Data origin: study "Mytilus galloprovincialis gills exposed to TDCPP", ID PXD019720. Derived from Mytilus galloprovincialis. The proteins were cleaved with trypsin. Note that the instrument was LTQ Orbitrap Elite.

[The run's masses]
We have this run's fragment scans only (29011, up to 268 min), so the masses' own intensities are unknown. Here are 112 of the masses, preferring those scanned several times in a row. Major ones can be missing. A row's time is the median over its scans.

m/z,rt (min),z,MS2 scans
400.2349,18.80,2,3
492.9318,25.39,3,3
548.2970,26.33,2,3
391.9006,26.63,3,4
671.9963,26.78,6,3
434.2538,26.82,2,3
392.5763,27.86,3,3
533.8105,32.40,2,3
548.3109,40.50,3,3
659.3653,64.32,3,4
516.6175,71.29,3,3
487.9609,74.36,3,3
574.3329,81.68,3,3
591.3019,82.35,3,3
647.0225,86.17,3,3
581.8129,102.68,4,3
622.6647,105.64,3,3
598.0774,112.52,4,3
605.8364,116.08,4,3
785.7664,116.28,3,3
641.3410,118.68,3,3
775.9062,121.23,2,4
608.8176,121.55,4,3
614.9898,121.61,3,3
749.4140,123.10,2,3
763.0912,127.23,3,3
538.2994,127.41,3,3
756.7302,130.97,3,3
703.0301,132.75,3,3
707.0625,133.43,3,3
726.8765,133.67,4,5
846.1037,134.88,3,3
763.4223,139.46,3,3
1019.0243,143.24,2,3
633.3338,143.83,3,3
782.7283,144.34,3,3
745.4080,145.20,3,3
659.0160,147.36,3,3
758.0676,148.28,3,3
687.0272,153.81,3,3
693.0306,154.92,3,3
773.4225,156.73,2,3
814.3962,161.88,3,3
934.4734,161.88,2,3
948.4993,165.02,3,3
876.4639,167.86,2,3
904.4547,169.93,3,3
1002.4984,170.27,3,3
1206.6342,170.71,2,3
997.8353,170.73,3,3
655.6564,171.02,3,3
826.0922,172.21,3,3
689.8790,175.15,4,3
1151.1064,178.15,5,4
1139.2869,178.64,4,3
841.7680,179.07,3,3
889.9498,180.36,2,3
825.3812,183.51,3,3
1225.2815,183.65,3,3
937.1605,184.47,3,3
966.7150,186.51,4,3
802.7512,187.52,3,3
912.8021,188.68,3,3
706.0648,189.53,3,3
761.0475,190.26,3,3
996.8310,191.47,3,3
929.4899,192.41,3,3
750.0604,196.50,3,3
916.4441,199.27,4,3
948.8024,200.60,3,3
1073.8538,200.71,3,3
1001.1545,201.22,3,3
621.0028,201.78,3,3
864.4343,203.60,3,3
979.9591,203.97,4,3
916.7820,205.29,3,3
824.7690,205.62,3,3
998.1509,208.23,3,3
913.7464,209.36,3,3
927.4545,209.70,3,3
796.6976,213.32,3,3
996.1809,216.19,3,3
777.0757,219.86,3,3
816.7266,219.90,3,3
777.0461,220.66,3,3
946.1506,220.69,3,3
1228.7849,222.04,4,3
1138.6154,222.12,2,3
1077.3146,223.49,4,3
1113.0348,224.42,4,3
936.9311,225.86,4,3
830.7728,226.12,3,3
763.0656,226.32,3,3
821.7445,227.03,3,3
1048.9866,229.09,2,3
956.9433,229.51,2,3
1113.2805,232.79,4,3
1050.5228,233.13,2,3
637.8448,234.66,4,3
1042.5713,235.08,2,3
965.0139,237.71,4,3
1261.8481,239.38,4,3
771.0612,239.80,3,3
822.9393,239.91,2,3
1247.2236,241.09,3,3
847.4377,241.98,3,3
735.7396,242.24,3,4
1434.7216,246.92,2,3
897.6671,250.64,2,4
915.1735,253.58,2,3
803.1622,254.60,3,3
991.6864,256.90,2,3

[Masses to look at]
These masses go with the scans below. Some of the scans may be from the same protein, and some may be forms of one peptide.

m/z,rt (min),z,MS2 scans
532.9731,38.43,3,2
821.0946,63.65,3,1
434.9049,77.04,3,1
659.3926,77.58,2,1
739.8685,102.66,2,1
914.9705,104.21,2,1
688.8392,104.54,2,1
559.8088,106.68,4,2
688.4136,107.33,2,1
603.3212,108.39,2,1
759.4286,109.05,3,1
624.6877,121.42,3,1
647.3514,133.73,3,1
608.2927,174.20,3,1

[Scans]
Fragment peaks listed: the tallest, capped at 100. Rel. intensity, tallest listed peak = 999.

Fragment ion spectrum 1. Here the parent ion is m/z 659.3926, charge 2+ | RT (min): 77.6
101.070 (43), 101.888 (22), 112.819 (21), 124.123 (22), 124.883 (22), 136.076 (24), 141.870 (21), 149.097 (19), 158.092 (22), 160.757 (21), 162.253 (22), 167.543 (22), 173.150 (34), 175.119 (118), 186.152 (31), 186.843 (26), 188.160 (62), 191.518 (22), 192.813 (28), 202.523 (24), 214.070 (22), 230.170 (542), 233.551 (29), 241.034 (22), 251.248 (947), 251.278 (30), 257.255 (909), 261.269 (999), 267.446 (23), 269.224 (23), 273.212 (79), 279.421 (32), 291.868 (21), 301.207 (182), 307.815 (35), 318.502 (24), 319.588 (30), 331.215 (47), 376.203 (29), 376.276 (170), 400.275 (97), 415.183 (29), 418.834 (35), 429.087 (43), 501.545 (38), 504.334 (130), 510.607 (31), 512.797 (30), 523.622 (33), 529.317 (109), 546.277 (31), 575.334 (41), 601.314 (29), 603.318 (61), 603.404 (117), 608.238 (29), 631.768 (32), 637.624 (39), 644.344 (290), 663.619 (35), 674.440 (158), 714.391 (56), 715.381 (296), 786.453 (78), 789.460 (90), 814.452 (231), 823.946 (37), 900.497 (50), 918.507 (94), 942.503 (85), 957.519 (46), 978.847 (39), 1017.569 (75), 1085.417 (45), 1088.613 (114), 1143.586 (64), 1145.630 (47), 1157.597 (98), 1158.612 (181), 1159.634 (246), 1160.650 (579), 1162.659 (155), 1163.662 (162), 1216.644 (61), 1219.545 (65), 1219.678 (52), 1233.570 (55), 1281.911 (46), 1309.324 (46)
Ion assignments: 101.070 -> Imm-Q, 230.170 -> whole tag, 273.212 -> a1+, 301.207 -> b1+, 376.276 -> y1+, 400.275 -> b2+, 415.183 -> internal VEDA, 504.334 -> y2+, 529.317 -> b3+, 603.404 -> y3+, 644.344 -> b4+, 674.440 -> y4+, 715.381 -> b5+, 786.453 -> a6+, 789.460 -> y5+, 814.452 -> b6+, 900.497 -> y6-H2O+, 918.507 -> y6+, 942.503 -> b7+, 1017.569 -> y7+
Best match: [+229.1629]-AVEDAVQK[+229.1629] [99%]

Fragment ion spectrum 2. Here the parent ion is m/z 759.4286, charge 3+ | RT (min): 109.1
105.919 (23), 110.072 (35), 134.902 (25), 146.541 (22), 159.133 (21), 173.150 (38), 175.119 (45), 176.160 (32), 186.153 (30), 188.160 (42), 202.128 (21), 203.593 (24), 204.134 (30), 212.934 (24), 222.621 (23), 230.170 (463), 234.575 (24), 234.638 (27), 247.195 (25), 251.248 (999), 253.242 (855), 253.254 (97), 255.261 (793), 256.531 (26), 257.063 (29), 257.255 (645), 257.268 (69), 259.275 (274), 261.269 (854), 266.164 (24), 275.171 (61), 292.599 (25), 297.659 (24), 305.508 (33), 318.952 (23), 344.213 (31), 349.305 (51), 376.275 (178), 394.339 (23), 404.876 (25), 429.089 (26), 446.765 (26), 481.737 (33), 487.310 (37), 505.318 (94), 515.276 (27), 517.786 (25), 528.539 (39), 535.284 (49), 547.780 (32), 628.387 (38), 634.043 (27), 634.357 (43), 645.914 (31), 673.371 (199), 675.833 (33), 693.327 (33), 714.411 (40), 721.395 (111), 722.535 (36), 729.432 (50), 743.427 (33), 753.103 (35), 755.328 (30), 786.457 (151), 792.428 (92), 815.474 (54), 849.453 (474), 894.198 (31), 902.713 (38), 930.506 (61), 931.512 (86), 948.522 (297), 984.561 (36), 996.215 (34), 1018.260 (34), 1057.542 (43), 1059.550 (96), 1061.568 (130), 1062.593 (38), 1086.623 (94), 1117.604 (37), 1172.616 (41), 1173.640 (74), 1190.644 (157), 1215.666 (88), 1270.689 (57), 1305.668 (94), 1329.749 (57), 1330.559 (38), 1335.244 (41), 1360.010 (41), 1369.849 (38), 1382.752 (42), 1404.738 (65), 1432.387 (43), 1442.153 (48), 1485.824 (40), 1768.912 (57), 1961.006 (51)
Ion assignments: 230.170 -> whole tag, 344.213 -> b1+, 376.275 -> y1+, 487.310 -> y2-H2O+, 505.318 -> y2+, 515.276 -> b3+, 634.357 -> y3+, 714.411 -> b9++, 721.395 -> y4+, 792.428 -> y5+, 849.453 -> y6+, 930.506 -> y7-H2O+, 948.522 -> y7+, 1086.623 -> b6+, 1172.616 -> y9-H2O+, 1173.640 -> y9-NH3+, 1190.644 -> y9+, 1215.666 -> b7+, 1305.668 -> y10+, 1404.738 -> y11+
Best match: [+229.1629]-NGNK[+229.1629]VDEIVGASEEK[+229.1629] [99%]

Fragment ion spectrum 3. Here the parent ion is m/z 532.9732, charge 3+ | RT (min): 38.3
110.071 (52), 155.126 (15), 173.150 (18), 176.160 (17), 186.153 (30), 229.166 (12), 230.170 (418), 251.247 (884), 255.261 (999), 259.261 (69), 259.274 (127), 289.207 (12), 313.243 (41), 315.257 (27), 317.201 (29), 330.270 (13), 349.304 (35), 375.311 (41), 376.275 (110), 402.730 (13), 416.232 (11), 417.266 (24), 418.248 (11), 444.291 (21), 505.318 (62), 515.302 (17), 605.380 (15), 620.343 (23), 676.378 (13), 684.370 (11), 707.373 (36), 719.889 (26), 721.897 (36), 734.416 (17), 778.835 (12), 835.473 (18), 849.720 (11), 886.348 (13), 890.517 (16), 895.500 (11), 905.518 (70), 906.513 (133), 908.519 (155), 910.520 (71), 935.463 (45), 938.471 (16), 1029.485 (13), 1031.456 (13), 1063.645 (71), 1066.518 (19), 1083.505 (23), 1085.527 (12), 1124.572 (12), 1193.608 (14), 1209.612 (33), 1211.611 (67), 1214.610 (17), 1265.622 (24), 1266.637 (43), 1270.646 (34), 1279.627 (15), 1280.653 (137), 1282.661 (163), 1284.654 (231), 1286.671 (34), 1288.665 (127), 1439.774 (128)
Ion assignments: 230.170 -> whole tag, 289.207 -> a1+, 317.201 -> b1+, 376.275 -> y1+, 418.248 -> b2+, 505.318 -> y2+, 620.343 -> y3+, 707.373 -> y4+, 890.517 -> b4+
Best match: [+229.1629]-STDK[+229.1629]SDEK[+229.1629] [90%]

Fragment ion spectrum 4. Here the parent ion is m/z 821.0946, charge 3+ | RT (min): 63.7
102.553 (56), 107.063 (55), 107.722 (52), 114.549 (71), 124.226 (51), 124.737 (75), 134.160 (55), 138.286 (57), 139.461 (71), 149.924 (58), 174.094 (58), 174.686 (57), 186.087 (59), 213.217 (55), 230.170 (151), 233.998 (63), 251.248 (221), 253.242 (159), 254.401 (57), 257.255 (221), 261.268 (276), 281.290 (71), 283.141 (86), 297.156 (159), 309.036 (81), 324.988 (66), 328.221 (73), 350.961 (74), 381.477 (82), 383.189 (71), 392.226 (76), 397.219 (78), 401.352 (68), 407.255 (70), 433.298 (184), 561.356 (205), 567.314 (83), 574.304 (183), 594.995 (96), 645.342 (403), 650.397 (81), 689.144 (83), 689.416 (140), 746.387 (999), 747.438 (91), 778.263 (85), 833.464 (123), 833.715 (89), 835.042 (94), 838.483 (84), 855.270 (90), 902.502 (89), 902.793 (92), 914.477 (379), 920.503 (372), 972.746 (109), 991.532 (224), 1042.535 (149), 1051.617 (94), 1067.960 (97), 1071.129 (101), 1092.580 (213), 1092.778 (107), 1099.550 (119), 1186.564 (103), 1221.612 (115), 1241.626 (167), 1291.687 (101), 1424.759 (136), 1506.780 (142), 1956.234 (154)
Ion assignments: 186.087 -> internal NA, 230.170 -> whole tag, 297.156 -> internal PAQ, 433.298 -> y2+, 561.356 -> y3+, 574.304 -> b3+, 645.342 -> b4+, 689.416 -> y4+, 746.387 -> b5+, 833.464 -> y6+, 902.502 -> y7-H2O+, 914.477 -> b7+, 920.503 -> y7+, 991.532 -> y8+, 1042.535 -> b8+, 1092.580 -> y9+, 1099.550 -> b9+, 1241.626 -> b11+, 1291.687 -> y11+
Best match: [+229.1629]-ETNATPAQGAAQTASSGQQGK[+229.1629] [99%]

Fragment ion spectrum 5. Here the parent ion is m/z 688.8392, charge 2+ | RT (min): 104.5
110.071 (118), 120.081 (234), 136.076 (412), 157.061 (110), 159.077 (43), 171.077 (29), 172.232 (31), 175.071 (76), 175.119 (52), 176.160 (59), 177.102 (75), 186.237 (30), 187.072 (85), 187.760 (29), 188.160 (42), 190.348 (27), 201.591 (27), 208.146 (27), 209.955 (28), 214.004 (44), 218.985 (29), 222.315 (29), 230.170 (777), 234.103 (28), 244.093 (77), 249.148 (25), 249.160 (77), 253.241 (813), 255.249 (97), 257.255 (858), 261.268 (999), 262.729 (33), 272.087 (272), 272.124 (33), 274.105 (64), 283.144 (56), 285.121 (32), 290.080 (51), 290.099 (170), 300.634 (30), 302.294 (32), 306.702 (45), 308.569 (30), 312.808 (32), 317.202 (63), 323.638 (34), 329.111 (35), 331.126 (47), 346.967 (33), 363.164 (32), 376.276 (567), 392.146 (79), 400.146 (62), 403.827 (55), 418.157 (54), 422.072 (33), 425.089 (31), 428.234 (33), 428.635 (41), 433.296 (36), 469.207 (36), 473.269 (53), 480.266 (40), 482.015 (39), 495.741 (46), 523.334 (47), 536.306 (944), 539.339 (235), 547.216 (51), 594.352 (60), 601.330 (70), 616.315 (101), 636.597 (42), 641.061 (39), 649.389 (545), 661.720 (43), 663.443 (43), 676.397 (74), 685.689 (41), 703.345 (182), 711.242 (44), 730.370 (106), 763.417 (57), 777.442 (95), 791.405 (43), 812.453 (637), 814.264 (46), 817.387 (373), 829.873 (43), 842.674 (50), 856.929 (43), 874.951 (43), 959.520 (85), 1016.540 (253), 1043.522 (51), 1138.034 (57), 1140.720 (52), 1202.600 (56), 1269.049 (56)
Ion assignments: 120.081 -> Imm-F, 136.076 -> Imm-Y, 157.061 -> b2-H2O+, 175.071 -> b2+, 230.170 -> whole tag, 244.093 -> internal DAG, 272.087 -> b3-H2O+, 274.105 -> internal SDA, 290.099 -> b3+, 331.126 -> internal SDAG, 376.276 -> y1+, 400.146 -> b5-H2O+, 418.157 -> b5+, 480.266 -> y5++, 536.306 -> y2+, 547.216 -> b6-H2O+, 649.389 -> y3+, 812.453 -> y4+, 959.520 -> y5+, 1016.540 -> y6+, 1202.600 -> y8+
Best match: SSDAGFYIC[+57.0215]K[+229.1629] [99%]

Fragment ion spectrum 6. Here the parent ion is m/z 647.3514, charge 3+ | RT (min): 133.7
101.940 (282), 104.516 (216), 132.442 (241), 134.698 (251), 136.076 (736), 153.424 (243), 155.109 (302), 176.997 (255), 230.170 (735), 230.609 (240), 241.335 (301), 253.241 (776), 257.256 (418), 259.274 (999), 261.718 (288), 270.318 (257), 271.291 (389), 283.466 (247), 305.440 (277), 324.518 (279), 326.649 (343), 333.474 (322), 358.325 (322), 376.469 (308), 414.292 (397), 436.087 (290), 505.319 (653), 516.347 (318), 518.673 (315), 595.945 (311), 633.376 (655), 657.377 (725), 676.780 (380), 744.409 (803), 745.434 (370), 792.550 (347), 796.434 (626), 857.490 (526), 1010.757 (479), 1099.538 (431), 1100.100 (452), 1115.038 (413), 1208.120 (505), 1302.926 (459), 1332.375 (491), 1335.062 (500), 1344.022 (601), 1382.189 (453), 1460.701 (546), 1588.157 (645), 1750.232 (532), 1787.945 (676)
Ion assignments: 136.076 -> Imm-Y, 230.170 -> whole tag, 414.292 -> b2+, 505.319 -> y2+, 633.376 -> y3+, 657.377 -> b4+, 744.409 -> b5+, 796.434 -> y4+, 857.490 -> b6+
Best match: [+229.1629]-ALENSLESAYQEK[+229.1629] [99%]

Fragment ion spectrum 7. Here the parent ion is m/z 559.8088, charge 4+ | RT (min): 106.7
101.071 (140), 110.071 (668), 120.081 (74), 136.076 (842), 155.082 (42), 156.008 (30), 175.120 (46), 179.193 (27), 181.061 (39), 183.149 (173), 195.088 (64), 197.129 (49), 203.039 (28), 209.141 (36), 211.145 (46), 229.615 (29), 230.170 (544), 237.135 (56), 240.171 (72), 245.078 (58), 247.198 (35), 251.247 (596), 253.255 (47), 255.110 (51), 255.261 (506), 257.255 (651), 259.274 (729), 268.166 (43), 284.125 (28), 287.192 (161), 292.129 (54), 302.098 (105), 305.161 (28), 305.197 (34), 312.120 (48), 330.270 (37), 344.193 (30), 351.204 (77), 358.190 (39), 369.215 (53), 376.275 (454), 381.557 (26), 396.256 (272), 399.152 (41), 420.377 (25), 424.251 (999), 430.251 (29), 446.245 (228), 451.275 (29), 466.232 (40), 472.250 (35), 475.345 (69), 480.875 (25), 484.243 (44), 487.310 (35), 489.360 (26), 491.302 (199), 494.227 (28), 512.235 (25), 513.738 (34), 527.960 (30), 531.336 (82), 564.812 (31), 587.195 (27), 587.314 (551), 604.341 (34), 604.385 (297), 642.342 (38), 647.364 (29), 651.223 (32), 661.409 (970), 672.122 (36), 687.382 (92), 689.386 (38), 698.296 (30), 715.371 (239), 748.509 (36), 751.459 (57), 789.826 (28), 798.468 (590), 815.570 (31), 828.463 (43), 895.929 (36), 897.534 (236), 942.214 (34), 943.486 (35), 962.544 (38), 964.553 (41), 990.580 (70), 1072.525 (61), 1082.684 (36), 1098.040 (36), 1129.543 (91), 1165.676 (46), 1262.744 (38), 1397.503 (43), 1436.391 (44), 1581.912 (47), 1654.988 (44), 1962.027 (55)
Ion assignments: 101.071 -> Imm-Q, 110.071 -> Imm-H, 136.076 -> Imm-Y, 155.082 -> internal GP, 183.149 -> internal PI-CO, 195.088 -> internal HG, 209.141 -> internal VH-CO, 211.145 -> internal PI, 230.170 -> whole tag, 237.135 -> internal VH, 245.078 -> internal DE, 268.166 -> internal GPI, 284.125 -> internal EGP, 287.192 -> b1+, 292.129 -> internal YQ, 302.098 -> internal DEG, 358.190 -> b4++, 376.275 -> y1+, 396.256 -> a2+, 399.152 -> internal DEGP, 424.251 -> b2+, 472.250 -> b6++, 491.302 -> y2+, 587.314 -> b3+, 604.385 -> y3+, 661.409 -> y4+, 687.382 -> a4+, 715.371 -> b4+, 798.468 -> y5+, 828.463 -> b5+, 897.534 -> y6+, 943.486 -> b6+, 1072.525 -> b7+, 1129.543 -> b8+
Best match: [+229.1629]-GHYQIDEGPIVHGLDK[+229.1629] [99%]

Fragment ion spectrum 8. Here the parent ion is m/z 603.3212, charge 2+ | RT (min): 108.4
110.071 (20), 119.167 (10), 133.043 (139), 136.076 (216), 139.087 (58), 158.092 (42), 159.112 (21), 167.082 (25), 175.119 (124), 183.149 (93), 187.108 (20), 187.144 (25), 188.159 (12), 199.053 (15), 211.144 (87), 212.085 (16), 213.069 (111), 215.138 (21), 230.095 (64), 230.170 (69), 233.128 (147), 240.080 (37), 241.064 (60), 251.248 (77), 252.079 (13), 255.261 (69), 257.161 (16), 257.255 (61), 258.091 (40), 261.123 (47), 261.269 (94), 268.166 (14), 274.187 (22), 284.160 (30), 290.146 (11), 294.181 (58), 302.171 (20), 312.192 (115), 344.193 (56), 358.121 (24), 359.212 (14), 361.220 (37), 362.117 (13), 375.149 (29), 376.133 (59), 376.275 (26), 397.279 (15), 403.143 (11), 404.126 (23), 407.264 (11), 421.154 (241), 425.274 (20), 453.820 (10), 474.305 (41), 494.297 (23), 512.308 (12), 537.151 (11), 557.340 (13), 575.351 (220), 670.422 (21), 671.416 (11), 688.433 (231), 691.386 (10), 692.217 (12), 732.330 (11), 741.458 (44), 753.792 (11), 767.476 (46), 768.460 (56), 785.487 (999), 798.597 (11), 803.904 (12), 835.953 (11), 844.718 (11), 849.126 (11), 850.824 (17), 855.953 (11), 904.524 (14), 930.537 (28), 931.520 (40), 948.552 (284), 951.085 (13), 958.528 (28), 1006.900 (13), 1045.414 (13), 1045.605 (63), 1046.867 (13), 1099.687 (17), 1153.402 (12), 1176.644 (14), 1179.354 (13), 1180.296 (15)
Ion assignments: 133.043 -> a1+, 136.076 -> Imm-Y, 158.092 -> y1-NH3+, 159.112 -> internal SV-CO, 175.119 -> y1+, 183.149 -> internal PL-CO, 187.108 -> internal SV, 187.144 -> internal LT-CO, 211.144 -> internal PL, 215.138 -> internal LT, 230.095 -> a2+, 233.128 -> internal PY-CO, 240.080 -> b2-H2O+, 257.161 -> y2-NH3+, 258.091 -> b2+, 261.123 -> internal PY, 274.187 -> y2+, 284.160 -> internal TIS-H2O, 294.181 -> internal PLT-H2O, 302.171 -> internal TIS, 312.192 -> internal PLT, 344.193 -> y3-NH3+, 361.220 -> y3+, 403.143 -> b3-H2O+, 421.154 -> b3+, 425.274 -> internal PLTI, 474.305 -> y4+, 512.308 -> internal PLTIS, 557.340 -> y5-H2O+, 575.351 -> y5+, 670.422 -> y6-H2O+, 688.433 -> y6+, 767.476 -> y7-H2O+, 768.460 -> y7-NH3+, 785.487 -> y7+, 930.537 -> y8-H2O+, 931.520 -> y8-NH3+, 948.552 -> y8+, 1045.605 -> y9+
Best match: C[+57.0215]PYPLTISVR [99%]

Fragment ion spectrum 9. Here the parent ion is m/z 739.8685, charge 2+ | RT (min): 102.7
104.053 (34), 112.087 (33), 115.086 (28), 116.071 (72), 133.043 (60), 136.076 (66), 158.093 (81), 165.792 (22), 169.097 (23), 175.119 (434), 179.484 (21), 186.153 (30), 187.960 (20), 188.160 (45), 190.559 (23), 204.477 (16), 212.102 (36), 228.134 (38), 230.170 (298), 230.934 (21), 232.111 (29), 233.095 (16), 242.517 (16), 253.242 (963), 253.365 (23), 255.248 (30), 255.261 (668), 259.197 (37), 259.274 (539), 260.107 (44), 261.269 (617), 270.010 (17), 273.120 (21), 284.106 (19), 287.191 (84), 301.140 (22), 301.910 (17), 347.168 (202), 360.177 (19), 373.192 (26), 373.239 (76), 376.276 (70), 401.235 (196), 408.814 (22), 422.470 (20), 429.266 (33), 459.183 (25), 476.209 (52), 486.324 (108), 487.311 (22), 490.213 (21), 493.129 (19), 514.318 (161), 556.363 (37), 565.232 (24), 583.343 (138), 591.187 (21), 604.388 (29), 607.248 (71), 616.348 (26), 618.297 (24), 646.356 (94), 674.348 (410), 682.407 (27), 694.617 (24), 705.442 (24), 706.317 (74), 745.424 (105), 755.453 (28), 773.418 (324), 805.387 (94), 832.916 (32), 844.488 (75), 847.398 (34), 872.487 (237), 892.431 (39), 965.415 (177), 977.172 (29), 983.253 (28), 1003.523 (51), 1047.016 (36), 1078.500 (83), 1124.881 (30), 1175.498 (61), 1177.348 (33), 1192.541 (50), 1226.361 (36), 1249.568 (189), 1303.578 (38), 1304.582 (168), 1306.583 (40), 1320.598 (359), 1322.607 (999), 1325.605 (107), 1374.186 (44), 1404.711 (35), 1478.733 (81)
Ion assignments: 104.053 -> Imm-M, 112.087 -> Imm-R-NH3, 133.043 -> Imm-C(cam), 158.093 -> y1-NH3+, 175.119 -> y1+, 230.170 -> whole tag, 259.197 -> a1+, 273.120 -> y2-NH3+, 287.191 -> b1+, 347.168 -> y3+, 373.192 -> internal IC[+57.0215]V, 373.239 -> a2+, 401.235 -> b2+, 459.183 -> y4-NH3+, 476.209 -> y4+, 486.324 -> a3+, 490.213 -> internal C[+57.0215]VMV, 514.318 -> b3+, 646.356 -> a4+, 674.348 -> b4+, 706.317 -> y6+, 745.424 -> a5+, 773.418 -> b5+, 805.387 -> y7+, 965.415 -> y8+, 1003.523 -> b7+, 1078.500 -> y9+, 1192.541 -> y10+, 1478.733 -> p+
Best match: [+229.1629]-GNIC[+57.0215]VMVEGDR [60%]; alternatively [+229.1629]-GNIC[+57.0215]VVMEGDR [40%]

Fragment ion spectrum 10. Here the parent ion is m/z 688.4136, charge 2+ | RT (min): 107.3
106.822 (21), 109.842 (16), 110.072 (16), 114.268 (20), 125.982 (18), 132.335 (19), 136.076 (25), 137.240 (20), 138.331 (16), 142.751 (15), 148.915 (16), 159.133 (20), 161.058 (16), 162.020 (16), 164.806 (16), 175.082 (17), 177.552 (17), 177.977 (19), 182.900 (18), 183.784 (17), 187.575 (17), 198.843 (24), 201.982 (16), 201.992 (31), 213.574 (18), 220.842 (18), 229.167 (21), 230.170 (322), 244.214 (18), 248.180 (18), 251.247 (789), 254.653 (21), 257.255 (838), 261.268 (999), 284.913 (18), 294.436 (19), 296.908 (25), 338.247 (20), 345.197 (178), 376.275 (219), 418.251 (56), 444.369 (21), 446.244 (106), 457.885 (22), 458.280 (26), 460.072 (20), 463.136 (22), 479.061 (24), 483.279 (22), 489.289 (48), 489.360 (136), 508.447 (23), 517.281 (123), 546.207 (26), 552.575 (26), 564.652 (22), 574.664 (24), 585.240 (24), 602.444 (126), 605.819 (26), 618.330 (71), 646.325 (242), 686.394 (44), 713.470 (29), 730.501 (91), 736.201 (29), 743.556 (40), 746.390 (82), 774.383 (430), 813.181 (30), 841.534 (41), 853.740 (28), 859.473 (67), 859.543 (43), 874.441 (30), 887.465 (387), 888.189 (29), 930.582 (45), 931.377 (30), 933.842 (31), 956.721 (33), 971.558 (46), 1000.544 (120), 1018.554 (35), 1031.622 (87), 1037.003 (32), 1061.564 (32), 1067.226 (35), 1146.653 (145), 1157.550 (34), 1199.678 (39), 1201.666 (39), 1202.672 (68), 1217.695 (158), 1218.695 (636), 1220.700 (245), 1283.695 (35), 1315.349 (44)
Ion assignments: 230.170 -> whole tag, 345.197 -> b1+, 376.275 -> y1+, 418.251 -> a2+, 446.244 -> b2+, 489.289 -> a3+, 489.360 -> y2+, 517.281 -> b3+, 602.444 -> y3+, 618.330 -> a4+, 646.325 -> b4+, 713.470 -> y4-NH3+, 730.501 -> y4+, 746.390 -> a5+, 774.383 -> b5+, 841.534 -> y5-H2O+, 859.473 -> a6+, 859.543 -> y5+, 887.465 -> b6+, 930.582 -> y6+, 1000.544 -> b7+, 1031.622 -> y7+
Best match: [+229.1629]-DTAEQLLK[+229.1629] [99%]

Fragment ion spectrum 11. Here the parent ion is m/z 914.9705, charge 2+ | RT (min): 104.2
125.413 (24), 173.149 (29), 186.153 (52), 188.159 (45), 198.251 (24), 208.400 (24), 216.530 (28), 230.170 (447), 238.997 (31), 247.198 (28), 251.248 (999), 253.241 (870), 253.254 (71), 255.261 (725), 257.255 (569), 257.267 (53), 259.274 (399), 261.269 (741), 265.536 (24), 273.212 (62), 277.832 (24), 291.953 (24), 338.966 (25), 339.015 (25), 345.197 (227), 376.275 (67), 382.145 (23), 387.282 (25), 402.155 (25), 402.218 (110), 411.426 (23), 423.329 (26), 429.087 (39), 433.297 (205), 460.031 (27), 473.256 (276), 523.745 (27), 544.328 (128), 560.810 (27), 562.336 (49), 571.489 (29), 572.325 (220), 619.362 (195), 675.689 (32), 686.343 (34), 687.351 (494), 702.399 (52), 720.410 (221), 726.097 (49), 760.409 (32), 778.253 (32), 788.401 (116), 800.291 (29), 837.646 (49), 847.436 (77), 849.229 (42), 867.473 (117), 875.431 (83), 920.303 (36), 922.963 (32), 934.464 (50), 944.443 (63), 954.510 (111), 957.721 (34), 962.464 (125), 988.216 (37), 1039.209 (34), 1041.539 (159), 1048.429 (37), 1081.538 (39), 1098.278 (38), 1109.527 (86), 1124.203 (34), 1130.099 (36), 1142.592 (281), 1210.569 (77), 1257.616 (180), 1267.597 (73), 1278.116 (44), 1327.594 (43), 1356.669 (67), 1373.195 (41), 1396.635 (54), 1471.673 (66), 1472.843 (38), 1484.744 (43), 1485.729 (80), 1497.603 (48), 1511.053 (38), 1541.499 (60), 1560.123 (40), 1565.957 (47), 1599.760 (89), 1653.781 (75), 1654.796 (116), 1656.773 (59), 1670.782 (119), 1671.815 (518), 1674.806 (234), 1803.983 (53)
Ion assignments: 230.170 -> whole tag, 345.197 -> b1+, 376.275 -> y1+, 402.218 -> b2+, 433.297 -> y2+, 473.256 -> b3+, 544.328 -> y3-H2O+, 562.336 -> y3+, 572.325 -> b4+, 619.362 -> y4+, 687.351 -> b5+, 702.399 -> y5-H2O+, 720.410 -> y5+, 760.409 -> a6+, 788.401 -> b6+, 847.436 -> a7+, 867.473 -> y6+, 875.431 -> b7+, 934.464 -> a8+, 944.443 -> b8-H2O+, 954.510 -> y7+, 962.464 -> b8+, 1041.539 -> y8+, 1081.538 -> a9+, 1109.527 -> b9+, 1142.592 -> y9+, 1210.569 -> b10+, 1257.616 -> y10+, 1267.597 -> b11+, 1356.669 -> y11+, 1396.635 -> b12+, 1484.744 -> y13+
Best match: [+229.1629]-DGAVDTSSFTGEGK[+229.1629] [99%]

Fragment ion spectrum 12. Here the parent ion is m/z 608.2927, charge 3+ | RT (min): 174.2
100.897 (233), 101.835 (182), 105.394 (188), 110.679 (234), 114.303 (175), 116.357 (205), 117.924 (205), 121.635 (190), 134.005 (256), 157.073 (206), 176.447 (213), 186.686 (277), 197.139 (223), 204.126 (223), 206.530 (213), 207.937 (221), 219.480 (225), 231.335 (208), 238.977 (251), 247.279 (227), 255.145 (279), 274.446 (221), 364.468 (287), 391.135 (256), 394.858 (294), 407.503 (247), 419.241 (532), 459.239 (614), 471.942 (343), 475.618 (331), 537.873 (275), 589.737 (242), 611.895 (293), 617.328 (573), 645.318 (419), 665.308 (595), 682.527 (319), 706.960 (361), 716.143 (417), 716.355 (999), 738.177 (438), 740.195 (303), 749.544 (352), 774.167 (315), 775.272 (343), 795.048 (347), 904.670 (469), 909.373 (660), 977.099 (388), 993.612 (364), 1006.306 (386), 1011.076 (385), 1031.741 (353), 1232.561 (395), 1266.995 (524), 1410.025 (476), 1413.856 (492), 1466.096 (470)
Ion assignments: 255.145 -> y2-NH3+, 419.241 -> y3+, 459.239 -> b2+, 617.328 -> a3+, 645.318 -> b3+, 665.308 -> y5+, 716.355 -> b4+, 909.373 -> y7+
Best match: [+229.1629]-DNWAVVEDMDFPR [99%]

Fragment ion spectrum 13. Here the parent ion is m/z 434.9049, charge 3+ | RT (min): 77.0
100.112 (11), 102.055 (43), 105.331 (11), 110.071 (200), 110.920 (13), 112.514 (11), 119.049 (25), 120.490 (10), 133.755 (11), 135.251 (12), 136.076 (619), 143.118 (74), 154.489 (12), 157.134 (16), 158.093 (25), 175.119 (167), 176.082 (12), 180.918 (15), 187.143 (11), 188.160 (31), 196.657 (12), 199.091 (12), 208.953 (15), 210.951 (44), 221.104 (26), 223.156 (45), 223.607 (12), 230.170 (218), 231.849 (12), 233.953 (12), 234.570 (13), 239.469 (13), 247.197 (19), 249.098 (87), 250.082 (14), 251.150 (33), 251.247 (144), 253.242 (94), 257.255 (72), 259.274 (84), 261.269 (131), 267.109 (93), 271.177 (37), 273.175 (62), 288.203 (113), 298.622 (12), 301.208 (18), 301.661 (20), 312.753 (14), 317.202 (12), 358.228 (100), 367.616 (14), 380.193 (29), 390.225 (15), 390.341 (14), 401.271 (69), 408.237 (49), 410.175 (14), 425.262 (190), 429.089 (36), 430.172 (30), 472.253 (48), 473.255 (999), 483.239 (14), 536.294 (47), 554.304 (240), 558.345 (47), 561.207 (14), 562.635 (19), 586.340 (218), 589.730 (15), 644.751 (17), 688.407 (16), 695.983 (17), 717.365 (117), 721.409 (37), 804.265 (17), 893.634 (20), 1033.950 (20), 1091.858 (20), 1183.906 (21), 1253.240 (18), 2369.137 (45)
Ion assignments: 102.055 -> Imm-E, 110.071 -> Imm-H, 136.076 -> Imm-Y, 158.093 -> y1-NH3+, 175.119 -> y1+, 223.156 -> internal HI-CO, 230.170 -> whole tag, 249.098 -> internal EH-H2O, 251.150 -> internal HI, 267.109 -> internal EH, 271.177 -> y2-NH3+, 288.203 -> y2+, 301.208 -> b1+, 358.228 -> b2+, 380.193 -> internal EHI, 408.237 -> y3-NH3+, 425.262 -> y3+, 430.172 -> internal YEH, 473.255 -> b3+, 536.294 -> y4-H2O+, 554.304 -> y4+, 558.345 -> a4+, 586.340 -> b4+, 717.365 -> y5+
Best match: [+229.1629]-AGDLYEHIR [99%]

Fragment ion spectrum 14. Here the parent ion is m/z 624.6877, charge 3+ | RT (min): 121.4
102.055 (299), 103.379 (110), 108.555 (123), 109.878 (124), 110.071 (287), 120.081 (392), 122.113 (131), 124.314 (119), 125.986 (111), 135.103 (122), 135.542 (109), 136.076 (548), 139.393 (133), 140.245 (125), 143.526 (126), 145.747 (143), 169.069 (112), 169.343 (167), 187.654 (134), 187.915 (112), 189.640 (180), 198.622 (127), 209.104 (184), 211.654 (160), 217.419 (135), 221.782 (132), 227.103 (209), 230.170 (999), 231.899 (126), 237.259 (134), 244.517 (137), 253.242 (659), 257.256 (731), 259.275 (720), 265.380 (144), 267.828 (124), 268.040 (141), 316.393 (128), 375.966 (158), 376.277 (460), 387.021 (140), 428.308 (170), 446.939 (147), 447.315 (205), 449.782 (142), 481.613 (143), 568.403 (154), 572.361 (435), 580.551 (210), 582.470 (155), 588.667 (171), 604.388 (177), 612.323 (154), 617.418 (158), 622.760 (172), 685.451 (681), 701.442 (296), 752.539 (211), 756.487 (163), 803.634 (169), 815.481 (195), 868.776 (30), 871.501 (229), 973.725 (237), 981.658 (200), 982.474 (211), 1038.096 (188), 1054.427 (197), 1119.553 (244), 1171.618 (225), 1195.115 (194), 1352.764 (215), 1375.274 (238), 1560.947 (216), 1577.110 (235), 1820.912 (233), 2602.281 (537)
Ion assignments: 102.055 -> Imm-E, 230.170 -> whole tag, 376.277 -> y1+, 428.308 -> b2+, 572.361 -> b4+, 604.388 -> y3+, 685.451 -> b5+, 701.442 -> y4+, 756.487 -> b6+, 815.481 -> y5+, 1171.618 -> b10+
Best match: [+229.1629]-VVSGIAN[+0.9840]GENPDLK[+229.1629] [85%]

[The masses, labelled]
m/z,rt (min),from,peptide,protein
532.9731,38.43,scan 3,[+229.1629]-STDK[+229.1629]SDEK[+229.1629],Neural cell adhesion molecule (A0A8B6EE91)
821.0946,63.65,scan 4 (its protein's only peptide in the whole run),[+229.1629]-ETNATPAQGAAQTASSGQQGK[+229.1629],Uncharacterized protein (A0A8B6EXX4) (rests on one peptide)
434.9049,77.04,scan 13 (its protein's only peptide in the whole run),[+229.1629]-AGDLYEHIR,Intraflagellar transport protein 172 (A0A8B6CL25) (rests on one peptide)
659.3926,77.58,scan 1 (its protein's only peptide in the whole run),[+229.1629]-AVEDAVQK[+229.1629],Hydroxysteroid dehydrogenase-like protein 2 (A0A8B6BVE0) (rests on one peptide)
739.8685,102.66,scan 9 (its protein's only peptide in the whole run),[+229.1629]-GNIC[+57.0215]VMVEGDR (uncertain),"Beta/gamma crystallin 'Greek key' domain-containing protein (A0A8B6BM04), if the peptide is right (rests on one peptide)"
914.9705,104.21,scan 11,[+229.1629]-DGAVDTSSFTGEGK[+229.1629],protein-disulfide reductase (A0A8B6C4N8)
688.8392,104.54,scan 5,SSDAGFYIC[+57.0215]K[+229.1629],Neural cell adhesion molecule (A0A8B6EE91)
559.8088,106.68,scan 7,[+229.1629]-GHYQIDEGPIVHGLDK[+229.1629],Tyrosine-protein kinase shark (A0A8B6FTS3)
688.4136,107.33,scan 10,[+229.1629]-DTAEQLLK[+229.1629],Tyrosine-protein kinase shark (A0A8B6FTS3)
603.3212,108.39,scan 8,C[+57.0215]PYPLTISVR,SUEL-type lectin domain-containing protein (A0A8B6CG91)
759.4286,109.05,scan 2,[+229.1629]-NGNK[+229.1629]VDEIVGASEEK[+229.1629],Thioredoxin (A0A8B6H5W0)
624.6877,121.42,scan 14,[+229.1629]-VVSGIAN[+0.9840]GENPDLK[+229.1629],Neural cell adhesion molecule (A0A8B6EE91)
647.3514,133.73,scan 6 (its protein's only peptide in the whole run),[+229.1629]-ALENSLESAYQEK[+229.1629],WWE domain-containing protein (A0A8B6DV78) (rests on one peptide)
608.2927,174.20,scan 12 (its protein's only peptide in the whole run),[+229.1629]-DNWAVVEDMDFPR,Eukaryotic translation initiation factor 3 subunit D (A0A8B6EC57) (rests on one peptide)

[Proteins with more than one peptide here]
- Scans 3, 5 and 14: 3 peptides of Neural cell adhesion molecule (MGAL_10B029499, A0A8B6EE91). These scans cover residues 46-59, 288-295 and 381-390 of its 1140 residues.
- Scans 7 and 10: 2 peptides of Tyrosine-protein kinase shark (MGAL_10B045549, A0A8B6FTS3). These scans cover residues 59-66 and 111-126 of its 194 residues.